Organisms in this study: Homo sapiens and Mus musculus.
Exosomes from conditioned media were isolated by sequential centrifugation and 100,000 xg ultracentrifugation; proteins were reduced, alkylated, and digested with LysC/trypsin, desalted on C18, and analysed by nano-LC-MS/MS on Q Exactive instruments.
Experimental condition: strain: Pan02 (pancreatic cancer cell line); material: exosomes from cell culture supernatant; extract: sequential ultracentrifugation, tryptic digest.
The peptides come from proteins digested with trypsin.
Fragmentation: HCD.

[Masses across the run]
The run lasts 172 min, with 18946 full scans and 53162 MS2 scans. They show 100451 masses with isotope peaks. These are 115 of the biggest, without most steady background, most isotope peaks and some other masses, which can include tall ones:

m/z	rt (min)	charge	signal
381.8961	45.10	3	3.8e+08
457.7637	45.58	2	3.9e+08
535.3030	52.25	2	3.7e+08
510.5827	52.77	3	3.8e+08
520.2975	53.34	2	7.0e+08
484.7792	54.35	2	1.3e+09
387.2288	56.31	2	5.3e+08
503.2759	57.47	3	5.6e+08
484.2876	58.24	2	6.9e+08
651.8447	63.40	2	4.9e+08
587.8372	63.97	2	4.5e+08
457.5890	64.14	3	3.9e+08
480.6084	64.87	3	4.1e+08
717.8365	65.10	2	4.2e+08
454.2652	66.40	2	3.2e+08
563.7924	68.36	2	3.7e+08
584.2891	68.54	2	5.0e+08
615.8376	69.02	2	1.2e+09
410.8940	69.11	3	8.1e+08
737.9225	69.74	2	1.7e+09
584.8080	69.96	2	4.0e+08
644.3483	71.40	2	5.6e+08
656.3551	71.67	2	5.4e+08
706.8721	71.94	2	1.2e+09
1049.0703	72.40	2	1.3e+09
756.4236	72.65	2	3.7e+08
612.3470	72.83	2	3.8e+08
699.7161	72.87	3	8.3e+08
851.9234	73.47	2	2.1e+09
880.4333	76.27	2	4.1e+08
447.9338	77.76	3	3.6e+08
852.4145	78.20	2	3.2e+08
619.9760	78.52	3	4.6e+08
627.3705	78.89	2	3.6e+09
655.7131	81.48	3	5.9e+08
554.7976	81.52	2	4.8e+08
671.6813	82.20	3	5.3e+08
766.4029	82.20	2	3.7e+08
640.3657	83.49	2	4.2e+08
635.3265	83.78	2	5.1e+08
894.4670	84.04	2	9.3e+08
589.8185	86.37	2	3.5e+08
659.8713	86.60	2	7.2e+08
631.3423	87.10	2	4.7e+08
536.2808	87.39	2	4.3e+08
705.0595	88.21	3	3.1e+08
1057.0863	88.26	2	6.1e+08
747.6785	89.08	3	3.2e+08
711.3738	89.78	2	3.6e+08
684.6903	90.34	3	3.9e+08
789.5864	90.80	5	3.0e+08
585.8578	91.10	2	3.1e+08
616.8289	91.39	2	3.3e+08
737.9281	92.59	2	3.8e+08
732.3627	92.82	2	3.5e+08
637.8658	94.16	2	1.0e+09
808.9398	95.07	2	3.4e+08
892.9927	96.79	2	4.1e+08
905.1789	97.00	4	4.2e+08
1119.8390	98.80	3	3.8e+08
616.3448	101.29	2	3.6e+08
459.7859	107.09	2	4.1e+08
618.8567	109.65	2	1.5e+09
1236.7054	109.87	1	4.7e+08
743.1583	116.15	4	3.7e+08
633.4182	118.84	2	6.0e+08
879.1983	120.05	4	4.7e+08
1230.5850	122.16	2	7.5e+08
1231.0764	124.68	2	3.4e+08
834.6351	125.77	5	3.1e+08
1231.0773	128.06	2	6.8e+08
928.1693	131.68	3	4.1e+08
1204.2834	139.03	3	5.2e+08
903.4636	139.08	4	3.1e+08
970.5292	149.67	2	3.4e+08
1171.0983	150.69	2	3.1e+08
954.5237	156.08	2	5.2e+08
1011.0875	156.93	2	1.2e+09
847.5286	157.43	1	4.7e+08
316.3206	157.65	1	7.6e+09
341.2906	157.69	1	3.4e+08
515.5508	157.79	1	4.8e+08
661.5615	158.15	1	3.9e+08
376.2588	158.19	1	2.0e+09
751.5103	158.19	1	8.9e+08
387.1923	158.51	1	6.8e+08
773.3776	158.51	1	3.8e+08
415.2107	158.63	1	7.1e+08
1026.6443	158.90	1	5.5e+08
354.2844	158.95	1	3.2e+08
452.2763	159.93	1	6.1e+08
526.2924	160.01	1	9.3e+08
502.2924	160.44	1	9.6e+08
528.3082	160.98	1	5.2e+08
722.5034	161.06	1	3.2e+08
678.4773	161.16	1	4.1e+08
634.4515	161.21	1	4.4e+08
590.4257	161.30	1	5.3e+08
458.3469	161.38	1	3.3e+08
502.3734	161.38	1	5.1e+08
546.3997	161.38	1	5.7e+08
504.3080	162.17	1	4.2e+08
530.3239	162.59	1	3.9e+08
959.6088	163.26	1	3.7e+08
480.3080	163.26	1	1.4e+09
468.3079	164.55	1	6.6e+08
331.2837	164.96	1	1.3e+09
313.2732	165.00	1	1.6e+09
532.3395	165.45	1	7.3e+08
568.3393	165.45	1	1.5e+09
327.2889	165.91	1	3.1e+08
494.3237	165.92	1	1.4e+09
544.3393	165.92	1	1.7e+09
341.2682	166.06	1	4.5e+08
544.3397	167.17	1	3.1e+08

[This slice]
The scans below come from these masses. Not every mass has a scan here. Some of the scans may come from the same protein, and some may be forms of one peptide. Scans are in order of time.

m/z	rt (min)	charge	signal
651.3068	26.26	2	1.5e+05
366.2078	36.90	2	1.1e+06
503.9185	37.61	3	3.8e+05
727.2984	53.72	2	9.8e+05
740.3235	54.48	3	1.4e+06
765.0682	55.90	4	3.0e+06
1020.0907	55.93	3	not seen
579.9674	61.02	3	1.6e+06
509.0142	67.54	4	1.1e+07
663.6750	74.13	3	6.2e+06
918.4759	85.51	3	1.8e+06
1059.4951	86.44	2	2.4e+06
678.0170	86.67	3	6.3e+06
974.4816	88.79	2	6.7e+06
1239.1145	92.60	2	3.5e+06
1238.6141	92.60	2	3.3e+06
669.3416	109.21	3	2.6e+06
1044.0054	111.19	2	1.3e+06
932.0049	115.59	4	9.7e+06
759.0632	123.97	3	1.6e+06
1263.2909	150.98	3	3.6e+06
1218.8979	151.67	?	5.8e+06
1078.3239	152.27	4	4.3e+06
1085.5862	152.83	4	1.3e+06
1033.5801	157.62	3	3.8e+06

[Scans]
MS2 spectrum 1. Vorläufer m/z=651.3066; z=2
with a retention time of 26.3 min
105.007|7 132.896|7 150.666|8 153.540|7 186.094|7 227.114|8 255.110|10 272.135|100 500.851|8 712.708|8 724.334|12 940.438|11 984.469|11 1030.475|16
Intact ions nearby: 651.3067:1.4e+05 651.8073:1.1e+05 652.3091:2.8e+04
Likeliest peptide: RDHYIFYC[Carbamidomethyl]K
ID confidence: 60%
Other contenders: other [40%]
Peak identities:
- b2-NH3, 255.110
- b2, 272.135
- y7, 1030.475

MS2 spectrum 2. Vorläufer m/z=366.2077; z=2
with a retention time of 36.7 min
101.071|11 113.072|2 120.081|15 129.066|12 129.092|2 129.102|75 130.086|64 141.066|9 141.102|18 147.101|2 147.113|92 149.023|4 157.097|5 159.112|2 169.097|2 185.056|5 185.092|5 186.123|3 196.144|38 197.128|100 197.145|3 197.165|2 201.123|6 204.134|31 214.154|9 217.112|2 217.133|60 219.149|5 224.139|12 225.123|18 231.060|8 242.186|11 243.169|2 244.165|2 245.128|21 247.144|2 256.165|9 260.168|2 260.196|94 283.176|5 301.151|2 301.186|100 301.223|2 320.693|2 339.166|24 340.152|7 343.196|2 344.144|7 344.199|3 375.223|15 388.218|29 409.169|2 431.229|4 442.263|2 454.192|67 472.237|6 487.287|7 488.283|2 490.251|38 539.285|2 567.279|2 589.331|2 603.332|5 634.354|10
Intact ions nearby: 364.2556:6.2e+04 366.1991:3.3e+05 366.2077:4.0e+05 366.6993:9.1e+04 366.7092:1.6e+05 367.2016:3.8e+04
Likeliest peptide: PFSVGPK
ID confidence: 80%
Other contenders: PFVSGPK [5%]
The peaks leave doubt about the order of one residue pair.
Peak identities for the first candidate:
- immonium F, 120.081
- y1-H2O, 129.102
- y1-NH3, 130.086
- y1, 147.113
- a2, 217.133
- y2, 244.165
- b2, 245.128
- y3-H2O, 283.176
- y3, 301.186
- b4, 431.229
- y5, 487.287
- y6, 634.354

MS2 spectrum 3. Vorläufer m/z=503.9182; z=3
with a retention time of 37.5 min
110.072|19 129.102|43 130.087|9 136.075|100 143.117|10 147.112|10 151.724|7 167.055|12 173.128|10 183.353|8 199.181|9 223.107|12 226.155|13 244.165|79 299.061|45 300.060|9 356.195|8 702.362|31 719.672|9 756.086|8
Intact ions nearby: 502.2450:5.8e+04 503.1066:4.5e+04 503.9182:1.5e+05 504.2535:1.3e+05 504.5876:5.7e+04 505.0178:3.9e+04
Likeliest peptide: KKDEGSYSLEEPK
ID confidence: 90%
Peak identities:
- b2^2, 129.102
- y1-NH3, 130.087
- immonium Y, 136.075
- y1, 147.112
- y2-H2O, 226.155
- y2, 244.165
- y6, 702.362

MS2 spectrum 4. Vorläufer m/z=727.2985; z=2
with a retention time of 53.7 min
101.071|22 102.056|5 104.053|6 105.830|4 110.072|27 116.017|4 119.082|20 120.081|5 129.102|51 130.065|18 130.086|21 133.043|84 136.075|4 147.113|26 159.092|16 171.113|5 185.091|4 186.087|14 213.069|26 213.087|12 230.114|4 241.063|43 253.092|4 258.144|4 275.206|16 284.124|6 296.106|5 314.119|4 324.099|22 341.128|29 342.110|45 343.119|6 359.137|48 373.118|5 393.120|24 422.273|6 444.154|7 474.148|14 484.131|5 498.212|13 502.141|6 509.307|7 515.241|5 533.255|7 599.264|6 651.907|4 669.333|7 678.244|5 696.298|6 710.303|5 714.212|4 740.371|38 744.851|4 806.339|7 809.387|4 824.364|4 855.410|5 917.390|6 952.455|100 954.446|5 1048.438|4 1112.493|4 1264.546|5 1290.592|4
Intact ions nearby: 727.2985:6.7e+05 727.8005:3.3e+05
Likeliest peptide: C[Pyro-carbamidomethyl]PTC[Carbamidomethyl]PDAC[Carbamidomethyl]SFKK
ID confidence: 75%
Other contenders: other [25%]
Peak identities:
- a1, 116.017
- immonium F, 120.081
- y1-H2O, 129.102
- y1-NH3, 130.086
- immonium C(cam), 133.043
- y1, 147.113
- int. PD-CO, 185.091
- a2, 213.069
- int. PD, 213.087
- b2, 241.063
- y2, 275.206
- int. PDA, 284.124
- a3, 314.119
- b3-H2O, 324.099
- int. PTC[Carbamidomethyl]-H2O, 341.128
- b3, 342.110
- int. PTC[Carbamidomethyl], 359.137
- int. C[Carbamidomethyl]PD, 373.118
- y3, 422.273
- int. C[Carbamidomethyl]PDA, 444.154
- a4, 474.148
- b4-H2O, 484.131
- b4, 502.141
- y4, 509.307
- y5, 669.333
- b6, 714.212
- y6, 740.371
- y7, 855.410
- y8, 952.455
- y9, 1112.493

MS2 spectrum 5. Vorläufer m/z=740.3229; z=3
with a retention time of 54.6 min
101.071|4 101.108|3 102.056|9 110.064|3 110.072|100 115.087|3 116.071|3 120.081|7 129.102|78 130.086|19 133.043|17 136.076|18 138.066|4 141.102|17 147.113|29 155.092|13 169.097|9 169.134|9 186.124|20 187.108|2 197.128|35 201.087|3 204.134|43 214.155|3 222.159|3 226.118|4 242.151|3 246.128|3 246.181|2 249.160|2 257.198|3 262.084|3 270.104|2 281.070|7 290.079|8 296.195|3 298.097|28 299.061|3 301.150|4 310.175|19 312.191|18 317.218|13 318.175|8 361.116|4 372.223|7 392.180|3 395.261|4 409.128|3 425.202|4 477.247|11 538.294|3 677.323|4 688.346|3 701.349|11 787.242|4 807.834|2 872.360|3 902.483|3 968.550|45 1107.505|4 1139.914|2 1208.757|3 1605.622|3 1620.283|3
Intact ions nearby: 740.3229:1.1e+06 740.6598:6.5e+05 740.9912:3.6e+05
Likeliest peptide: HC[Carbamidomethyl]EC[Carbamidomethyl]AEEGTRNVVAEC[Carbamidomethyl]LGK
ID confidence: 90%
Peak identities:
- immonium K, 101.108
- immonium E, 102.056
- immonium H, 110.072
- y1-H2O, 129.102
- y1-NH3, 130.086
- immonium C(cam), 133.043
- y1, 147.113
- y2-H2O, 186.124
- y2-NH3, 187.108
- y2, 204.134
- a2, 270.104
- b2, 298.097
- y3, 317.218
- int. EC[Carbamidomethyl]A, 361.116
- b3-H2O, 409.128
- y4, 477.247
- y6, 677.323
- b6, 787.242

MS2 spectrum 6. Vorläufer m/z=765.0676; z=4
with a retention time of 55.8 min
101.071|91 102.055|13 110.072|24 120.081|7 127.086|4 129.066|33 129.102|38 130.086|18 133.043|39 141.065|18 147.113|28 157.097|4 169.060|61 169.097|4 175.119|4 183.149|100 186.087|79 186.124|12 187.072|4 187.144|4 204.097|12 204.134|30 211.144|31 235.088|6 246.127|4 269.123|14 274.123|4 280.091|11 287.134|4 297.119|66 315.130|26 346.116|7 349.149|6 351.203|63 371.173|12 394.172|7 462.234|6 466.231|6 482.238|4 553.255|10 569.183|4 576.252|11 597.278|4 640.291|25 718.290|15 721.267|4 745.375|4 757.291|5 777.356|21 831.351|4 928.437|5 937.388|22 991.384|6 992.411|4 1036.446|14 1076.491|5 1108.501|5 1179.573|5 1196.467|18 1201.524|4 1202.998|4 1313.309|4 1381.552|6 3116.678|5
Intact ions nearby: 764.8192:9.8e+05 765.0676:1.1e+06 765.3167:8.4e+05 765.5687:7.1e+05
Likeliest peptide: EGQPIC[Carbamidomethyl]SQRGEC[Carbamidomethyl]LC[Carbamidomethyl]GQC[Carbamidomethyl]VC[Carbamidomethyl]HSSDFGK isolated at M+1
ID confidence: 95%
Peak identities:
- immonium Q, 101.071
- a1, 102.055
- immonium H, 110.072
- immonium F, 120.081
- y1-H2O, 129.102
- y1-NH3, 130.086
- immonium C(cam), 133.043
- y1, 147.113
- b2-H2O, 169.060
- int. PI-CO, 183.149
- int. GQ, 186.087
- y2-H2O, 186.124
- b2, 187.072
- y2, 204.134
- int. PI, 211.144
- int. IC[Carbamidomethyl]-CO, 246.127
- int. IC[Carbamidomethyl], 274.123
- a3, 287.134
- b3-H2O, 297.119
- b3, 315.130
- int. C[Carbamidomethyl]GQ, 346.116
- y3, 351.203
- int. PIC[Carbamidomethyl], 371.173
- b4-H2O, 394.172
- y4, 466.231
- y5, 553.255
- y6, 640.291
- y7, 777.356
- y8, 937.388
- y9, 1036.446
- y10, 1196.467
- y12, 1381.552

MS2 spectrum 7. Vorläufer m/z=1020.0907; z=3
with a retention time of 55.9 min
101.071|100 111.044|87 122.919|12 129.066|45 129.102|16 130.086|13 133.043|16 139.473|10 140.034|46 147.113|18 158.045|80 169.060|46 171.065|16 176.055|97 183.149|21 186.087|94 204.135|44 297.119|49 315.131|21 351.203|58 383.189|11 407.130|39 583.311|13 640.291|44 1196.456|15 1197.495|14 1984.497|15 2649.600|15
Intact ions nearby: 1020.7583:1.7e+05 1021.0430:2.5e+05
Likeliest peptide: EGQPIC[Carbamidomethyl]SQRGEC[Carbamidomethyl]LC[Carbamidomethyl]GQC[Carbamidomethyl]VC[Carbamidomethyl]HSSDFGK isolated at M+2
ID confidence: 60%
Other contenders: other [40%]
Peak identities:
- immonium Q, 101.071
- y1-H2O, 129.102
- y1-NH3, 130.086
- immonium C(cam), 133.043
- y1, 147.113
- b2-H2O, 169.060
- y2, 204.135
- b3-H2O, 297.119
- b3, 315.131
- y3, 351.203
- y6, 640.291

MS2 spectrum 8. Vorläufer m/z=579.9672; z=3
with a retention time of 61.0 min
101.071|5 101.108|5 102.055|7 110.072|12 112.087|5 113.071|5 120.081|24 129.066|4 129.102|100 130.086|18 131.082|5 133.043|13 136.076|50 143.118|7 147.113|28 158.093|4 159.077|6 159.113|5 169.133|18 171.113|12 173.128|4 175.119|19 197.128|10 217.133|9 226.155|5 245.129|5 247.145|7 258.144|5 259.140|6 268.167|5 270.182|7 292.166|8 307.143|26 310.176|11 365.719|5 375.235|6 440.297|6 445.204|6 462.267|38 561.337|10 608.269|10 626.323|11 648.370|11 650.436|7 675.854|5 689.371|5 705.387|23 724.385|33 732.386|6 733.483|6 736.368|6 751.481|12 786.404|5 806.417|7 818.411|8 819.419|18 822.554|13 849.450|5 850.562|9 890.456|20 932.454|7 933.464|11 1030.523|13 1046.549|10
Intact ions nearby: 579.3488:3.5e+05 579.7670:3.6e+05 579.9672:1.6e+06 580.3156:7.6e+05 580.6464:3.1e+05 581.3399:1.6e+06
Likeliest peptide: GTFRINENTGSVSVTR
ID confidence: 99%
Peak identities:
- immonium E, 102.055
- immonium R-NH3, 112.087
- immonium F, 120.081
- a2, 131.082
- y1-NH3, 158.093
- b2, 159.077
- y1, 175.119
- y2-NH3, 259.140
- y3, 375.235
- y4, 462.267
- y5, 561.337
- y6, 648.370
- b6, 689.371
- y7, 705.387
- b7, 818.411
- b8, 932.454

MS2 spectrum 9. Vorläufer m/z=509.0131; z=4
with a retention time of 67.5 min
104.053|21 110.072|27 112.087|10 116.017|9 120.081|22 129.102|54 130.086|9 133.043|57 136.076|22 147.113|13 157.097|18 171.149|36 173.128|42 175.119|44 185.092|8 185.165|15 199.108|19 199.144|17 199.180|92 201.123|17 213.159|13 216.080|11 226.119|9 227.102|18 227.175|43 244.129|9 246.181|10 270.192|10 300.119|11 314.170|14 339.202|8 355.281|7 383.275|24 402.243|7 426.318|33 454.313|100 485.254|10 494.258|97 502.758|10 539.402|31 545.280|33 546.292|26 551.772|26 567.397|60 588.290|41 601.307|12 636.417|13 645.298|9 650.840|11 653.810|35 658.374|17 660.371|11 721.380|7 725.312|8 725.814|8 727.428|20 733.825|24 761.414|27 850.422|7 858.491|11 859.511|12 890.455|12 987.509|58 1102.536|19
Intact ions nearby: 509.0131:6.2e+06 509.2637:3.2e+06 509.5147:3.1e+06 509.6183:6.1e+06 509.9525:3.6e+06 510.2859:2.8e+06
Likeliest peptide: RILALC[Carbamidomethyl]MGNHELYMRR
ID confidence: 99%
Peak identities:
- immonium M, 104.053
- immonium H, 110.072
- immonium R-NH3, 112.087
- immonium C(cam), 133.043
- immonium Y, 136.076
- y1, 175.119
- b2, 270.192
- a3, 355.281
- b3, 383.275
- a4, 426.318
- b4, 454.313
- y7^2, 502.758
- a5, 539.402
- b5, 567.397
- y9^2, 588.290
- y10-NH3^2, 645.298
- y10^2, 653.810
- y5-NH3, 721.380
- y11-NH3^2, 725.312
- y11-NH3^2 iso1, 725.814
- b6, 727.428
- y11^2, 733.825
- y6-NH3, 850.422
Looks chimeric with: LLVVDPETDERLK (3+, m/z 509.62): y1 147.113, b2 227.175, y5 660.371, y6 761.414, y7 890.455, y8 987.509, y9 1102.536

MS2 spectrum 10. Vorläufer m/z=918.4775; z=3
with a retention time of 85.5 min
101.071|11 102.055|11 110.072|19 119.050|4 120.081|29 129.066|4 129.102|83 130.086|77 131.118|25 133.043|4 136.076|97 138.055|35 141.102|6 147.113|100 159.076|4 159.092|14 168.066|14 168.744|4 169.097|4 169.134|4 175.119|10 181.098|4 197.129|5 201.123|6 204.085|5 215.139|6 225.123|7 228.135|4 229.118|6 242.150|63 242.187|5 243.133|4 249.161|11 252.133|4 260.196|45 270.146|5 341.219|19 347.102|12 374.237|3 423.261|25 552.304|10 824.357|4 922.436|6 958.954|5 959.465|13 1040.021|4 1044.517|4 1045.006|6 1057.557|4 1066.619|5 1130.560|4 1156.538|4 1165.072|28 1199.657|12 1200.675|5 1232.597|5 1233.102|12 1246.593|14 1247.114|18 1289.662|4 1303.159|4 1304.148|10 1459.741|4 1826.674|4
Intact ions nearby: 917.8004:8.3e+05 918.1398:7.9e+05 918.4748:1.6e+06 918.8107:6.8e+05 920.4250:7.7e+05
Likeliest peptide: IQVWHEEHRGMLREDAVLEYLK isolated at M+2
ID confidence: 90%
Peak identities:
- immonium Q, 101.071
- immonium E, 102.055
- immonium H, 110.072
- y1-H2O, 129.102
- y1-NH3, 130.086
- immonium Y, 136.076
- y1, 147.113
- immonium W, 159.092
- int. LE-CO, 215.139
- b2-NH3, 225.123
- int. QV, 228.135
- b2, 242.150
- y2-H2O, 242.187
- int. LE, 243.133
- y2, 260.196
- b3, 341.219
- y3, 423.261
- y4, 552.304
- b7, 922.436
- b15^2, 958.954
- y17^2, 1044.517
- b19^2, 1165.072
- b20^2, 1246.593
- y20-NH3^2, 1247.114
- b21^2, 1303.159

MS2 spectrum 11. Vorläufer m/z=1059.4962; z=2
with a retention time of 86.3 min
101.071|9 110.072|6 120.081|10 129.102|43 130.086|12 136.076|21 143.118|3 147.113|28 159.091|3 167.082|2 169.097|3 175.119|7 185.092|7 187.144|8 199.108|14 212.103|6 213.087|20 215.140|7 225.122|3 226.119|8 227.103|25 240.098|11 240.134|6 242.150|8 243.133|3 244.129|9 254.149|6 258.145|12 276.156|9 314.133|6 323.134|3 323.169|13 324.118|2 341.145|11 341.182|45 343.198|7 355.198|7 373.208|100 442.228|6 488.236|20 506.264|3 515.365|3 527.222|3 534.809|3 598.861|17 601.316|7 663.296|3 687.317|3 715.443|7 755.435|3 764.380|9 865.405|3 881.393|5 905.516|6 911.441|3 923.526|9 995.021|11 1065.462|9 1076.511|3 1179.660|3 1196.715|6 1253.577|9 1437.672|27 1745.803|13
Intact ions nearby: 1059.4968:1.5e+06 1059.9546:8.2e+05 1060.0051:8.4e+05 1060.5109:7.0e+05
Likeliest peptide: [Gln->pyro-Glu]-QQTPDKPSPNMFYIDPEK
ID confidence: 99%
Peak identities:
- immonium Q, 101.071
- immonium F, 120.081
- y1-H2O, 129.102
- y1-NH3, 130.086
- immonium Y, 136.076
- y1, 147.113
- int. PS-H2O, 167.082
- int. PS, 185.092
- int. TP, 199.108
- a2, 212.103
- int. PD, 213.087
- int. PE, 227.103
- b2, 240.098
- int. DK, 244.129
- y2-H2O, 258.145
- y2, 276.156
- int. TPD, 314.133
- b3-H2O, 323.134
- b3-NH3, 324.118
- b3, 341.145
- int. PDK, 341.182
- y3-H2O, 355.198
- y3, 373.208
- int. TPDK, 442.228
- y4, 488.236
- y5, 601.316
- y6, 764.380
- b8, 865.405
- y10, 1253.577
- y12, 1437.672

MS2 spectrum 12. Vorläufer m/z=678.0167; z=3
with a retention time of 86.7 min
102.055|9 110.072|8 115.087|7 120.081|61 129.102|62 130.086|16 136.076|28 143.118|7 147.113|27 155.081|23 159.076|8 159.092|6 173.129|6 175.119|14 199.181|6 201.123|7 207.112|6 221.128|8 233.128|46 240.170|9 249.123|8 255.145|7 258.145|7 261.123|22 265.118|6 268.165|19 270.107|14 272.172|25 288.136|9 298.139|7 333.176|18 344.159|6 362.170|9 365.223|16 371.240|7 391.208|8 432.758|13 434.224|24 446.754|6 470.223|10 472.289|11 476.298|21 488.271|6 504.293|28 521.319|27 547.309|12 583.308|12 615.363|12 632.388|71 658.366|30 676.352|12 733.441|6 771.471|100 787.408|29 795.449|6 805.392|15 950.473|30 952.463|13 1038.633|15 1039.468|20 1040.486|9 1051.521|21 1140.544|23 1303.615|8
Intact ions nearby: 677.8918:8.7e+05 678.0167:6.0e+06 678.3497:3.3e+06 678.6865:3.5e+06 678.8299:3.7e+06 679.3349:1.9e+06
Likeliest peptide: RFSLKPYTSFEELTGEK
ID confidence: 99%
Peak identities:
- immonium E, 102.055
- immonium F, 120.081
- y1-H2O, 129.102
- y1-NH3, 130.086
- immonium Y, 136.076
- y1, 147.113
- y2-H2O, 258.145
- y3, 333.176
- int. PYT-H2O, 344.159
- int. PYT, 362.170
- b6^2, 365.223
- b3, 391.208
- y4, 434.224
- b7^2, 446.754
- a4, 476.298
- b8-H2O^2, 488.271
- b4, 504.293
- y5, 547.309
- b5-NH3, 615.363
- b5, 632.388
- y6, 676.352
- y7, 805.392
- y8, 952.463
- y10, 1140.544
- y11, 1303.615

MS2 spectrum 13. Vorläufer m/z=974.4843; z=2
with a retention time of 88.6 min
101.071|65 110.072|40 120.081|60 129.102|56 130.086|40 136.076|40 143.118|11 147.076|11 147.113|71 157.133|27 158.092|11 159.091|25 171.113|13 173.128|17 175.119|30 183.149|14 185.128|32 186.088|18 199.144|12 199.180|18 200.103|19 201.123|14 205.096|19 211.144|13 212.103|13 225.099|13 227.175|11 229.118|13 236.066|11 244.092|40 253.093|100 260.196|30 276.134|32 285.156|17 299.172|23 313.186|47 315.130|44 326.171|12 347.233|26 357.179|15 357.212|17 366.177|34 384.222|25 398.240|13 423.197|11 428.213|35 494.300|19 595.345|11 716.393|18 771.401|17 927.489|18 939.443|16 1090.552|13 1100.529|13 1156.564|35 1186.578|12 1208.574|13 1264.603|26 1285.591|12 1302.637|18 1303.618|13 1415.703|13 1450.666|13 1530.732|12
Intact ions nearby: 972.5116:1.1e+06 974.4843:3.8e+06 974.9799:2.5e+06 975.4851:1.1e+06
Likeliest peptide: no confident match

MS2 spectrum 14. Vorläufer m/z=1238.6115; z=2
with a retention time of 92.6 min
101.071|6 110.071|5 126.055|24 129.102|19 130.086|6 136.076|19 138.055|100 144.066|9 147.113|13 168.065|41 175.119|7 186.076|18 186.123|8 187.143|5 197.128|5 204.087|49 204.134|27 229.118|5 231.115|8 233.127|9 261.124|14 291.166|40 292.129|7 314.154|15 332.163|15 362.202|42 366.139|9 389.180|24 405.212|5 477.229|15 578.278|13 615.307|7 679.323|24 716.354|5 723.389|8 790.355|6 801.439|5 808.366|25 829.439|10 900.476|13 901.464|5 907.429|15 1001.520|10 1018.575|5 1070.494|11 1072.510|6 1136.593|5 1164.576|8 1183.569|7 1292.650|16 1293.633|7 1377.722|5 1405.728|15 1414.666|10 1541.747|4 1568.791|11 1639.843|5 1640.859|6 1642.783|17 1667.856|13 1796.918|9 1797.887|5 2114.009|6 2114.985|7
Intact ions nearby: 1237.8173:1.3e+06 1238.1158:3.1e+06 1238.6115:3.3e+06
Likeliest peptide: TLDRETIATYQLYVETTDASGK isolated at M+1
ID confidence: 99%
Peak identities:
- immonium Q, 101.071
- y1-H2O, 129.102
- y1-NH3, 130.086
- immonium Y, 136.076
- y1, 147.113
- y2-H2O, 186.123
- a2, 187.143
- b2-H2O, 197.128
- y2, 204.134
- int. LD, 229.118
- y3, 291.166
- int. YQ, 292.129
- y4, 362.202
- int. YQL, 405.212
- y5, 477.229
- y6, 578.278
- b5, 615.307
- y7, 679.323
- b6, 716.354
- y8-H2O, 790.355
- a7, 801.439
- y8, 808.366
- b7, 829.439
- b8, 900.476
- y9, 907.429
- b9, 1001.520
- y10, 1070.494
- a10, 1136.593
- b10, 1164.576
- y11, 1183.569
- b11, 1292.650
- y12-H2O, 1293.633
- b12, 1405.728
- b13, 1568.791
- b14, 1667.856
- b15, 1796.918
- b18, 2114.009

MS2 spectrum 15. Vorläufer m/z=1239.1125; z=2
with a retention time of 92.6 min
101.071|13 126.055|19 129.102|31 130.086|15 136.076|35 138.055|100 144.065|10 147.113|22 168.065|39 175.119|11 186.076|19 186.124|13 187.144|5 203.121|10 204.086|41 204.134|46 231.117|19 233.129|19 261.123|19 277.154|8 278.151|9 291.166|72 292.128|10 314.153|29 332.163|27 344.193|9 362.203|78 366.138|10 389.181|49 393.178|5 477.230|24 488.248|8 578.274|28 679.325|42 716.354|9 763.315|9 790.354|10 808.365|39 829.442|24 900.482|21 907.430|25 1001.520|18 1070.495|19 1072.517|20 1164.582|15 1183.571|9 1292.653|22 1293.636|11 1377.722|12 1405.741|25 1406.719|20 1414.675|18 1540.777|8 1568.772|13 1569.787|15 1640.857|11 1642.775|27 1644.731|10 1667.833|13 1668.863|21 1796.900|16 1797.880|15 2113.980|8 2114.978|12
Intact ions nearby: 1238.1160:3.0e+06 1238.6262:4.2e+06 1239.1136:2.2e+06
Likeliest peptide: TLDRETIATYQLYVETTDASGK isolated at M+2
ID confidence: 85%
Other contenders: TLDRETIATYQ[Deamidated]LYVETTDASGK isolated at M+1 [15%]
The 1 Da shift has two readings: isotope or deamidation.
Peak identities for the first candidate:
- immonium Q, 101.071
- y1-H2O, 129.102
- y1-NH3, 130.086
- immonium Y, 136.076
- y1, 147.113
- y2-H2O, 186.124
- a2, 187.144
- y2, 204.134
- int. LY, 277.154
- y3, 291.166
- int. YQ, 292.128
- y4-H2O, 344.193
- y4, 362.203
- int. TYQ, 393.178
- y5, 477.230
- y6, 578.274
- y7, 679.325
- b6, 716.354
- y8-H2O, 790.354
- y8, 808.365
- b7, 829.442
- b8, 900.482
- y9, 907.430
- b9, 1001.520
- y10, 1070.495
- b10, 1164.582
- y11, 1183.571
- b11, 1292.653
- y12-H2O, 1293.636
- b12, 1405.741
- b13, 1568.772
- b13 iso1, 1569.787
- b14, 1667.833
- b15, 1796.900

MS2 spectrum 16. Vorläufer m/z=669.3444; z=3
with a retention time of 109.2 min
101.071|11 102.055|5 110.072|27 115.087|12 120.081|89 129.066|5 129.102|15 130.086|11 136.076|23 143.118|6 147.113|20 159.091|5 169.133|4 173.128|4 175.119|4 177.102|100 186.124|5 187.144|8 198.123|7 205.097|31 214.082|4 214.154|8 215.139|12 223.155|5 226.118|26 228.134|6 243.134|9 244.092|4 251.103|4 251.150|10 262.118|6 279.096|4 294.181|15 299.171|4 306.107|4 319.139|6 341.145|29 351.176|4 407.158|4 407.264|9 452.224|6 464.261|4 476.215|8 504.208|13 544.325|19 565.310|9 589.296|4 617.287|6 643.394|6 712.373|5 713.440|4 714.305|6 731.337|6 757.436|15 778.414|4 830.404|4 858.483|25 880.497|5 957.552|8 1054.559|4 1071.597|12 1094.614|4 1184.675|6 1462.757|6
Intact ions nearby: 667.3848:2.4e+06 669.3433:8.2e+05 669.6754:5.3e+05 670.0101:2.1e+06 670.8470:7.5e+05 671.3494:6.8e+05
Likeliest peptide: none found

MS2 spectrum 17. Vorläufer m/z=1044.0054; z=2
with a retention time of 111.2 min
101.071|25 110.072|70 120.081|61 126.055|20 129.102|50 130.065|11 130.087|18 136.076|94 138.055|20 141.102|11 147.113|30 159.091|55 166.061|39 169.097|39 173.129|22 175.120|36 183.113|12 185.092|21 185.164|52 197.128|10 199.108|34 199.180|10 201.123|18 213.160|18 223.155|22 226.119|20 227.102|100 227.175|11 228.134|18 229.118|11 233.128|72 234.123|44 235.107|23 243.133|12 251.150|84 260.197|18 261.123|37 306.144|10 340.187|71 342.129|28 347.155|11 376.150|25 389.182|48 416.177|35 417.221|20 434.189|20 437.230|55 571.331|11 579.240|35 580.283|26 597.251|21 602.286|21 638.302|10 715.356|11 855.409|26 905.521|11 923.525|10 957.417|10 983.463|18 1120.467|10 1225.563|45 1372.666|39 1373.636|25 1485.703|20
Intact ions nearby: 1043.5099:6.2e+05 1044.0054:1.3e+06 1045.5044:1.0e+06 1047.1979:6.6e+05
Likeliest peptide: FDPELLFNQQFQYQNR
ID confidence: 99%
Peak identities:
- immonium Q, 101.071
- immonium F, 120.081
- immonium Y, 136.076
- y1, 175.120
- a2, 235.107
- int. PEL, 340.187
- int. DPE, 342.129
- y3, 417.221
- y4, 580.283
- b5, 602.286
- b6, 715.356
- y6, 855.409
- y7, 983.463
- y9, 1225.563
- y10, 1372.666
- y11, 1485.703

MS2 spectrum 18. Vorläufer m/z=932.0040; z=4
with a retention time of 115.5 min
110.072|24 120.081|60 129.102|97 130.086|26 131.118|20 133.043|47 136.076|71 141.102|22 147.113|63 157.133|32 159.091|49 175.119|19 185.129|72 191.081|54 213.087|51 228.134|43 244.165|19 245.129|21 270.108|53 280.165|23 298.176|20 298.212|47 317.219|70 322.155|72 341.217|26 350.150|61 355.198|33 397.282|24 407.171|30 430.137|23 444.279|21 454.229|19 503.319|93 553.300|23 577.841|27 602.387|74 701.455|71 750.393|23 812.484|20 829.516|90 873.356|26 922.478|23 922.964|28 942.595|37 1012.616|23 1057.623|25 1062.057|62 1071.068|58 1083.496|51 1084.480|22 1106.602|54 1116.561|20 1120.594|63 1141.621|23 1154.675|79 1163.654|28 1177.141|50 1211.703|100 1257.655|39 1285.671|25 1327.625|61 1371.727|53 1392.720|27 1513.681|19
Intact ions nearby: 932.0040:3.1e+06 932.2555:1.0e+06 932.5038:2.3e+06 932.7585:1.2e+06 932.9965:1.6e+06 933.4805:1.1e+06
Likeliest peptide: IALVITDGRSDTQRDTTPLN[Deamidated]VLC[Carbamidomethyl]SPGIQVVSVGIK isolated at M+1
ID confidence: 65%
Other contenders: IALVITDGRSDTQRDTTPLNVLC[Carbamidomethyl]SPGIQVVSVGIK isolated at M+2 [15%]; IALVITDGRSDTQ[Deamidated]RDTTPLNVLC[Carbamidomethyl]SPGIQVVSVGIK isolated at M+1 [5%]
The 1 Da shift has two readings: isotope or deamidation.
Peak identities for the first candidate:
- y1-H2O, 129.102
- y1-NH3, 130.086
- immonium C(cam), 133.043
- y1, 147.113
- a2, 157.133
- b2, 185.129
- b3, 298.212
- y3, 317.219
- int. IQV, 341.217
- int. SPGI, 355.198
- b4, 397.282
- y5, 503.319
- y6, 602.387
- y7, 701.455
- y8-NH3, 812.484
- y8, 829.516
- b17^2, 922.478
- y9, 942.595
- b11, 1141.621

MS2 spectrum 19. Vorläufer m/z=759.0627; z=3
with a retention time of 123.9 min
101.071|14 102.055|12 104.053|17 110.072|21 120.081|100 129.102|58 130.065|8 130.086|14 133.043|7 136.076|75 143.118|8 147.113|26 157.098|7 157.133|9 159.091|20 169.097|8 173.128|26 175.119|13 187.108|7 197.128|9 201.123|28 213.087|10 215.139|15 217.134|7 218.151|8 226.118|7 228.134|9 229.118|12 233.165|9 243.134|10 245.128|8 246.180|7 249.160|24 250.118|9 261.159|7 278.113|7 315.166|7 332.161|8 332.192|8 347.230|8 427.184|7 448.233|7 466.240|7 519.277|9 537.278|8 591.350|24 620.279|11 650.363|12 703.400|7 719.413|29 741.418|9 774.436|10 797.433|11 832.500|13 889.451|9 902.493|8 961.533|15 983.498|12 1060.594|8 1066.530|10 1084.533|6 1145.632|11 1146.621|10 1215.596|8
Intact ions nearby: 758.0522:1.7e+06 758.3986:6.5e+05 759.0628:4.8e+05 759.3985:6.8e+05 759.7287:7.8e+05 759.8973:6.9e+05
Likeliest peptide: PRPDAIFGETMVELGAPFSLK
ID confidence: 99%
Peak identities:
- immonium E, 102.055
- immonium M, 104.053
- immonium F, 120.081
- y1-H2O, 129.102
- y1-NH3, 130.086
- y1, 147.113
- int. GAP, 226.118
- int. TMV, 332.161
- y3, 347.230
- b4-H2O, 448.233
- b4, 466.240
- b5-H2O, 519.277
- b5, 537.278
- y5, 591.350
- b6, 650.363
- y7, 719.413
- b7, 797.433
- y8, 832.500
- y9, 961.533
- b9, 983.498
- y10, 1060.594
- b10-H2O, 1066.530
- b10, 1084.533
- b11, 1215.596

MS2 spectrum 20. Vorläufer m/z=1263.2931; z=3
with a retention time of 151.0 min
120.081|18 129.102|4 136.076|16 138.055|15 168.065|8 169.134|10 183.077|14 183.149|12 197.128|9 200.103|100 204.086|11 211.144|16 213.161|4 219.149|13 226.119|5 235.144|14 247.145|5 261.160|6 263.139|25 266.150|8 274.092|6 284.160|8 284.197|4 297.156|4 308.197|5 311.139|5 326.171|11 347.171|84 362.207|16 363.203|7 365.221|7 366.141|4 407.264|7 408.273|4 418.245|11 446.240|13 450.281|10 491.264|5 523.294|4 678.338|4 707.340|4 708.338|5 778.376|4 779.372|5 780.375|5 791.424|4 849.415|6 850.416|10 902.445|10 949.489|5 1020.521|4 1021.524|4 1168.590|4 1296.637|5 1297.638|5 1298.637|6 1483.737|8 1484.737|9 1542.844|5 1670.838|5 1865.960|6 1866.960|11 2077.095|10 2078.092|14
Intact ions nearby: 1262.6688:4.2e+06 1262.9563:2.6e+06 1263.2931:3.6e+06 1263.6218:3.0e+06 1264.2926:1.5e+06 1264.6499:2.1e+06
Likeliest peptide: YVVLFFYPLDFTFVC[Carbamidomethyl]PTEIIAFSDHAEDFRK isolated at M+1
ID confidence: 60%
Other contenders: other [40%]
Peak identities:
- immonium F, 120.081
- y1-H2O, 129.102
- immonium Y, 136.076
- a2, 235.144
- b2, 263.139
- b3, 362.207
- y3, 450.281
- y7, 902.445

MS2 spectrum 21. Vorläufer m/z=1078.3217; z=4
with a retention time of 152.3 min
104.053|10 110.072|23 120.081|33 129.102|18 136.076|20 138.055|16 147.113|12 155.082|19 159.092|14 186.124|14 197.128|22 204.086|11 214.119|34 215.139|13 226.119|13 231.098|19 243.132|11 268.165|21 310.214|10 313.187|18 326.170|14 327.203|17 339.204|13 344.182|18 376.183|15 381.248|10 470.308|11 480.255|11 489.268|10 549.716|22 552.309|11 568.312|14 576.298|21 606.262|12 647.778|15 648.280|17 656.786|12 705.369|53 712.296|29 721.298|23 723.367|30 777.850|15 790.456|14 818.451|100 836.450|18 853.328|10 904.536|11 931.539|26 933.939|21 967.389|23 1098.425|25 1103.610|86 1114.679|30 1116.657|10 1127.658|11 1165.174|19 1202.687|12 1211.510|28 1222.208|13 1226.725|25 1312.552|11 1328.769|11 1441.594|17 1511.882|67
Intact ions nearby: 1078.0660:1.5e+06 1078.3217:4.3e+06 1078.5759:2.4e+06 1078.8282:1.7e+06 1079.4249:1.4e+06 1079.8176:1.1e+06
Likeliest peptide: TRQC[Carbamidomethyl]C[Carbamidomethyl]FNMLTELVNVLPGALTQHIPVLVPGIIFSLNDK isolated at M+2
ID confidence: 85%
Other contenders: TRQC[Carbamidomethyl]C[Carbamidomethyl]FNMLTELVN[Deamidated]VLPGALTQHIPVLVPGIIFSLNDK isolated at M+1 [10%]
The 1 Da shift has two readings: isotope or deamidation.
Peak identities for the first candidate:
- immonium M, 104.053
- immonium H, 110.072
- immonium F, 120.081
- y1-H2O, 129.102
- y1, 147.113
- int. PG, 155.082
- int. VN-CO, 186.124
- int. PV, 197.128
- int. VN, 214.119
- int. LT, 215.139
- int. PGA, 226.119
- int. TE, 231.098
- int. EL, 243.132
- int. LPG, 268.165
- int. VLP, 310.214
- int. VNV, 313.187
- int. LTE-H2O, 326.170
- int. LVN, 327.203
- int. LPGA, 339.204
- int. LTE, 344.182
- y3, 376.183
- int. PGII, 381.248
- int. LTQH, 480.255
- y4, 489.268
- b8^2, 549.716
- y10^2, 552.309
- int. PGALTQ, 568.312
- y5, 576.298
- b9^2, 606.262
- b10-H2O^2, 647.778
- b10-NH3^2, 648.280
- b10^2, 656.786
- y6-H2O, 705.369
- b11-H2O^2, 712.296
- b11^2, 721.298
- y6, 723.367
- b12^2, 777.850
- y7-H2O, 818.451
- y7, 836.450
- y8-H2O, 931.539
- b15^2, 933.939
- b7, 967.389
- b8, 1098.425
- y10, 1103.610
- y21^2, 1116.657
- y22^2, 1165.174
- y11, 1202.687
- b9, 1211.510
- b10, 1312.552
- b11, 1441.594
- y14, 1511.882

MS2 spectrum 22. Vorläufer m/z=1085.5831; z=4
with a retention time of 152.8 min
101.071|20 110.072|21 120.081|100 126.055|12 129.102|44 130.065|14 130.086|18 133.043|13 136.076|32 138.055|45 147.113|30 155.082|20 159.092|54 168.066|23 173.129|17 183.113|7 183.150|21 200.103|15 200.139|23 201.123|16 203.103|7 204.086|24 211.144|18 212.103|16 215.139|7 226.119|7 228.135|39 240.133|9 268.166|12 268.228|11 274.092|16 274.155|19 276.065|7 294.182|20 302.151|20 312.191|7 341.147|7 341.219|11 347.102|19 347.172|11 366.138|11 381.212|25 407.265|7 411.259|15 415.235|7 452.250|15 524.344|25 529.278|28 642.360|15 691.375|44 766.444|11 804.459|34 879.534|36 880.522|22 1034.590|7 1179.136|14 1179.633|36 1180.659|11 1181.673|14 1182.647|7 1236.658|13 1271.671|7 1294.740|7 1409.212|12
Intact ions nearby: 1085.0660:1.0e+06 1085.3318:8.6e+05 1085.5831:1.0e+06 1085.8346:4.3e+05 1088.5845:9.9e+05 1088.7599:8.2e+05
Likeliest peptide: unassigned

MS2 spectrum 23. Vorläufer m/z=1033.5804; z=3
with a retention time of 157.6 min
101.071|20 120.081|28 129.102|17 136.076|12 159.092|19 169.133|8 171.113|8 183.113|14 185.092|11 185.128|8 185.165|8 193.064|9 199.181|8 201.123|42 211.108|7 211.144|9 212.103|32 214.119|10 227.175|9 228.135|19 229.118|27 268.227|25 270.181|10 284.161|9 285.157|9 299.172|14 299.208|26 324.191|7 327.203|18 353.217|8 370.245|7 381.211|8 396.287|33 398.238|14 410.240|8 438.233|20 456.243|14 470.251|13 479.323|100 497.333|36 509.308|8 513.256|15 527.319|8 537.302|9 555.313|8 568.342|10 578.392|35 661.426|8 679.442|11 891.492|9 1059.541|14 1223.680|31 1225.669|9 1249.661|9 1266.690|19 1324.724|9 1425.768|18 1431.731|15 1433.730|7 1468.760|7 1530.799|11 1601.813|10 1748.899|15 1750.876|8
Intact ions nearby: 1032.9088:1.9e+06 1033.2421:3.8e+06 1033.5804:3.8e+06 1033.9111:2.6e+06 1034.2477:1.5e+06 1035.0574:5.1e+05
Likeliest peptide: EVLGGVIAGGLVGLIFAVC[Carbamidomethyl]LVAFMLYRMK isolated at M+2
ID confidence: 90%
Peak identities:
- immonium F, 120.081
- y1-H2O, 129.102
- immonium Y, 136.076
- a2, 201.123
- b2-H2O, 211.108
- int. GGV, 214.119
- int. LGG, 228.135
- b2, 229.118
- int. VLG, 270.181
- int. IAGG, 299.172
- b3-H2O, 324.191
- int. VLGG, 327.203
- b4-H2O, 381.211
- b5-H2O, 438.233
- b5, 456.243
- a6, 527.319
- b6-H2O, 537.302
- b6, 555.313
- y8, 1059.541
- y11, 1431.731
- y12, 1530.799
- y13, 1601.813
- y14, 1748.899

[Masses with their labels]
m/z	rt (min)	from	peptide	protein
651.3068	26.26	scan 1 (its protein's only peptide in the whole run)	RDHYIFYC[Carbamidomethyl]K (uncertain)	OBP2B, if the peptide is right (rests on one peptide)
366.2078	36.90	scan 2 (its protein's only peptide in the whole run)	PFSVGPK (uncertain)	Uncharacterized protein (Q3UQG2), if the peptide is right (rests on one peptide)
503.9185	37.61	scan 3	KKDEGSYSLEEPK	Sdc1
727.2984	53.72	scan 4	C[Pyro-carbamidomethyl]PTC[Carbamidomethyl]PDAC[Carbamidomethyl]SFKK (uncertain)	Itgb3, if the peptide is right
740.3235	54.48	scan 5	HC[Carbamidomethyl]EC[Carbamidomethyl]AEEGTRNVVAEC[Carbamidomethyl]LGK	Cand1
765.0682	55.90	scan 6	EGQPIC[Carbamidomethyl]SQRGEC[Carbamidomethyl]LC[Carbamidomethyl]GQC[Carbamidomethyl]VC[Carbamidomethyl]HSSDFGK isolated at M+1	Itgb3
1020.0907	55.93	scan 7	EGQPIC[Carbamidomethyl]SQRGEC[Carbamidomethyl]LC[Carbamidomethyl]GQC[Carbamidomethyl]VC[Carbamidomethyl]HSSDFGK isolated at M+2 (uncertain)	Itgb3, if the peptide is right
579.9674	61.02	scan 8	GTFRINENTGSVSVTR	Cdh13
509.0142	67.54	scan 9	RILALC[Carbamidomethyl]MGNHELYMRR	Msn (or a close relative)
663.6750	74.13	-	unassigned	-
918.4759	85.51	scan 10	IQVWHEEHRGMLREDAVLEYLK isolated at M+2	Msn
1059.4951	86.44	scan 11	[Gln->pyro-Glu]-QQTPDKPSPNMFYIDPEK	Cdh13
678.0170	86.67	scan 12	RFSLKPYTSFEELTGEK	Ptgs2
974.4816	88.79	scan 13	unassigned	-
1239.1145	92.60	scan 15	TLDRETIATYQLYVETTDASGK isolated at M+2	Cdh13
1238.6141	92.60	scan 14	TLDRETIATYQLYVETTDASGK isolated at M+1	Cdh13
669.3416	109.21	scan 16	unassigned	-
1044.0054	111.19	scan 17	FDPELLFNQQFQYQNR	Ptgs2
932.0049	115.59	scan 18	IALVITDGRSDTQRDTTPLN[Deamidated]VLC[Carbamidomethyl]SPGIQVVSVGIK isolated at M+1 (uncertain)	COL6A1
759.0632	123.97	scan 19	PRPDAIFGETMVELGAPFSLK	Ptgs2
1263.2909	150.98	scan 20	YVVLFFYPLDFTFVC[Carbamidomethyl]PTEIIAFSDHAEDFRK isolated at M+1 (uncertain)	Prdx2, if the peptide is right
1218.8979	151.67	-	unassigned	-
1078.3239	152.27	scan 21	TRQC[Carbamidomethyl]C[Carbamidomethyl]FNMLTELVNVLPGALTQHIPVLVPGIIFSLNDK isolated at M+2	Cand1
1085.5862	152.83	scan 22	unassigned	-
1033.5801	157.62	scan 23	EVLGGVIAGGLVGLIFAVC[Carbamidomethyl]LVAFMLYRMK isolated at M+2	Sdc1

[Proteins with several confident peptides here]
- Scans 3 and 23: 2 peptides of Syndecan-1 (Sdc1, P18828). These scans cover residues 252-293 of its 311 residues.
- Scans 5 and 21: 2 peptides of Cullin-associated NEDD8-dissociated protein 1 (Cand1, Q6ZQ38). These scans cover residues 450-487 and 939-957 of its 1230 residues.
- Scans 8, 11, 14 and 15: 3 peptides of Cadherin-13 (Cdh13, Q9WTR5). These scans cover residues 186-223 and 288-305 of its 714 residues.
- Scans 9 and 10: 2 peptides of Moesin (Msn, P26041). These scans cover residues 172-193 and 279-294 of its 577 residues. 1 of the peptides could also come from a close relative.
- Scans 12, 17 and 19: 3 peptides of Prostaglandin G/H synthase 2 (Ptgs2, Q05769). These scans cover residues 347-362, 455-471 and 498-518 of its 604 residues.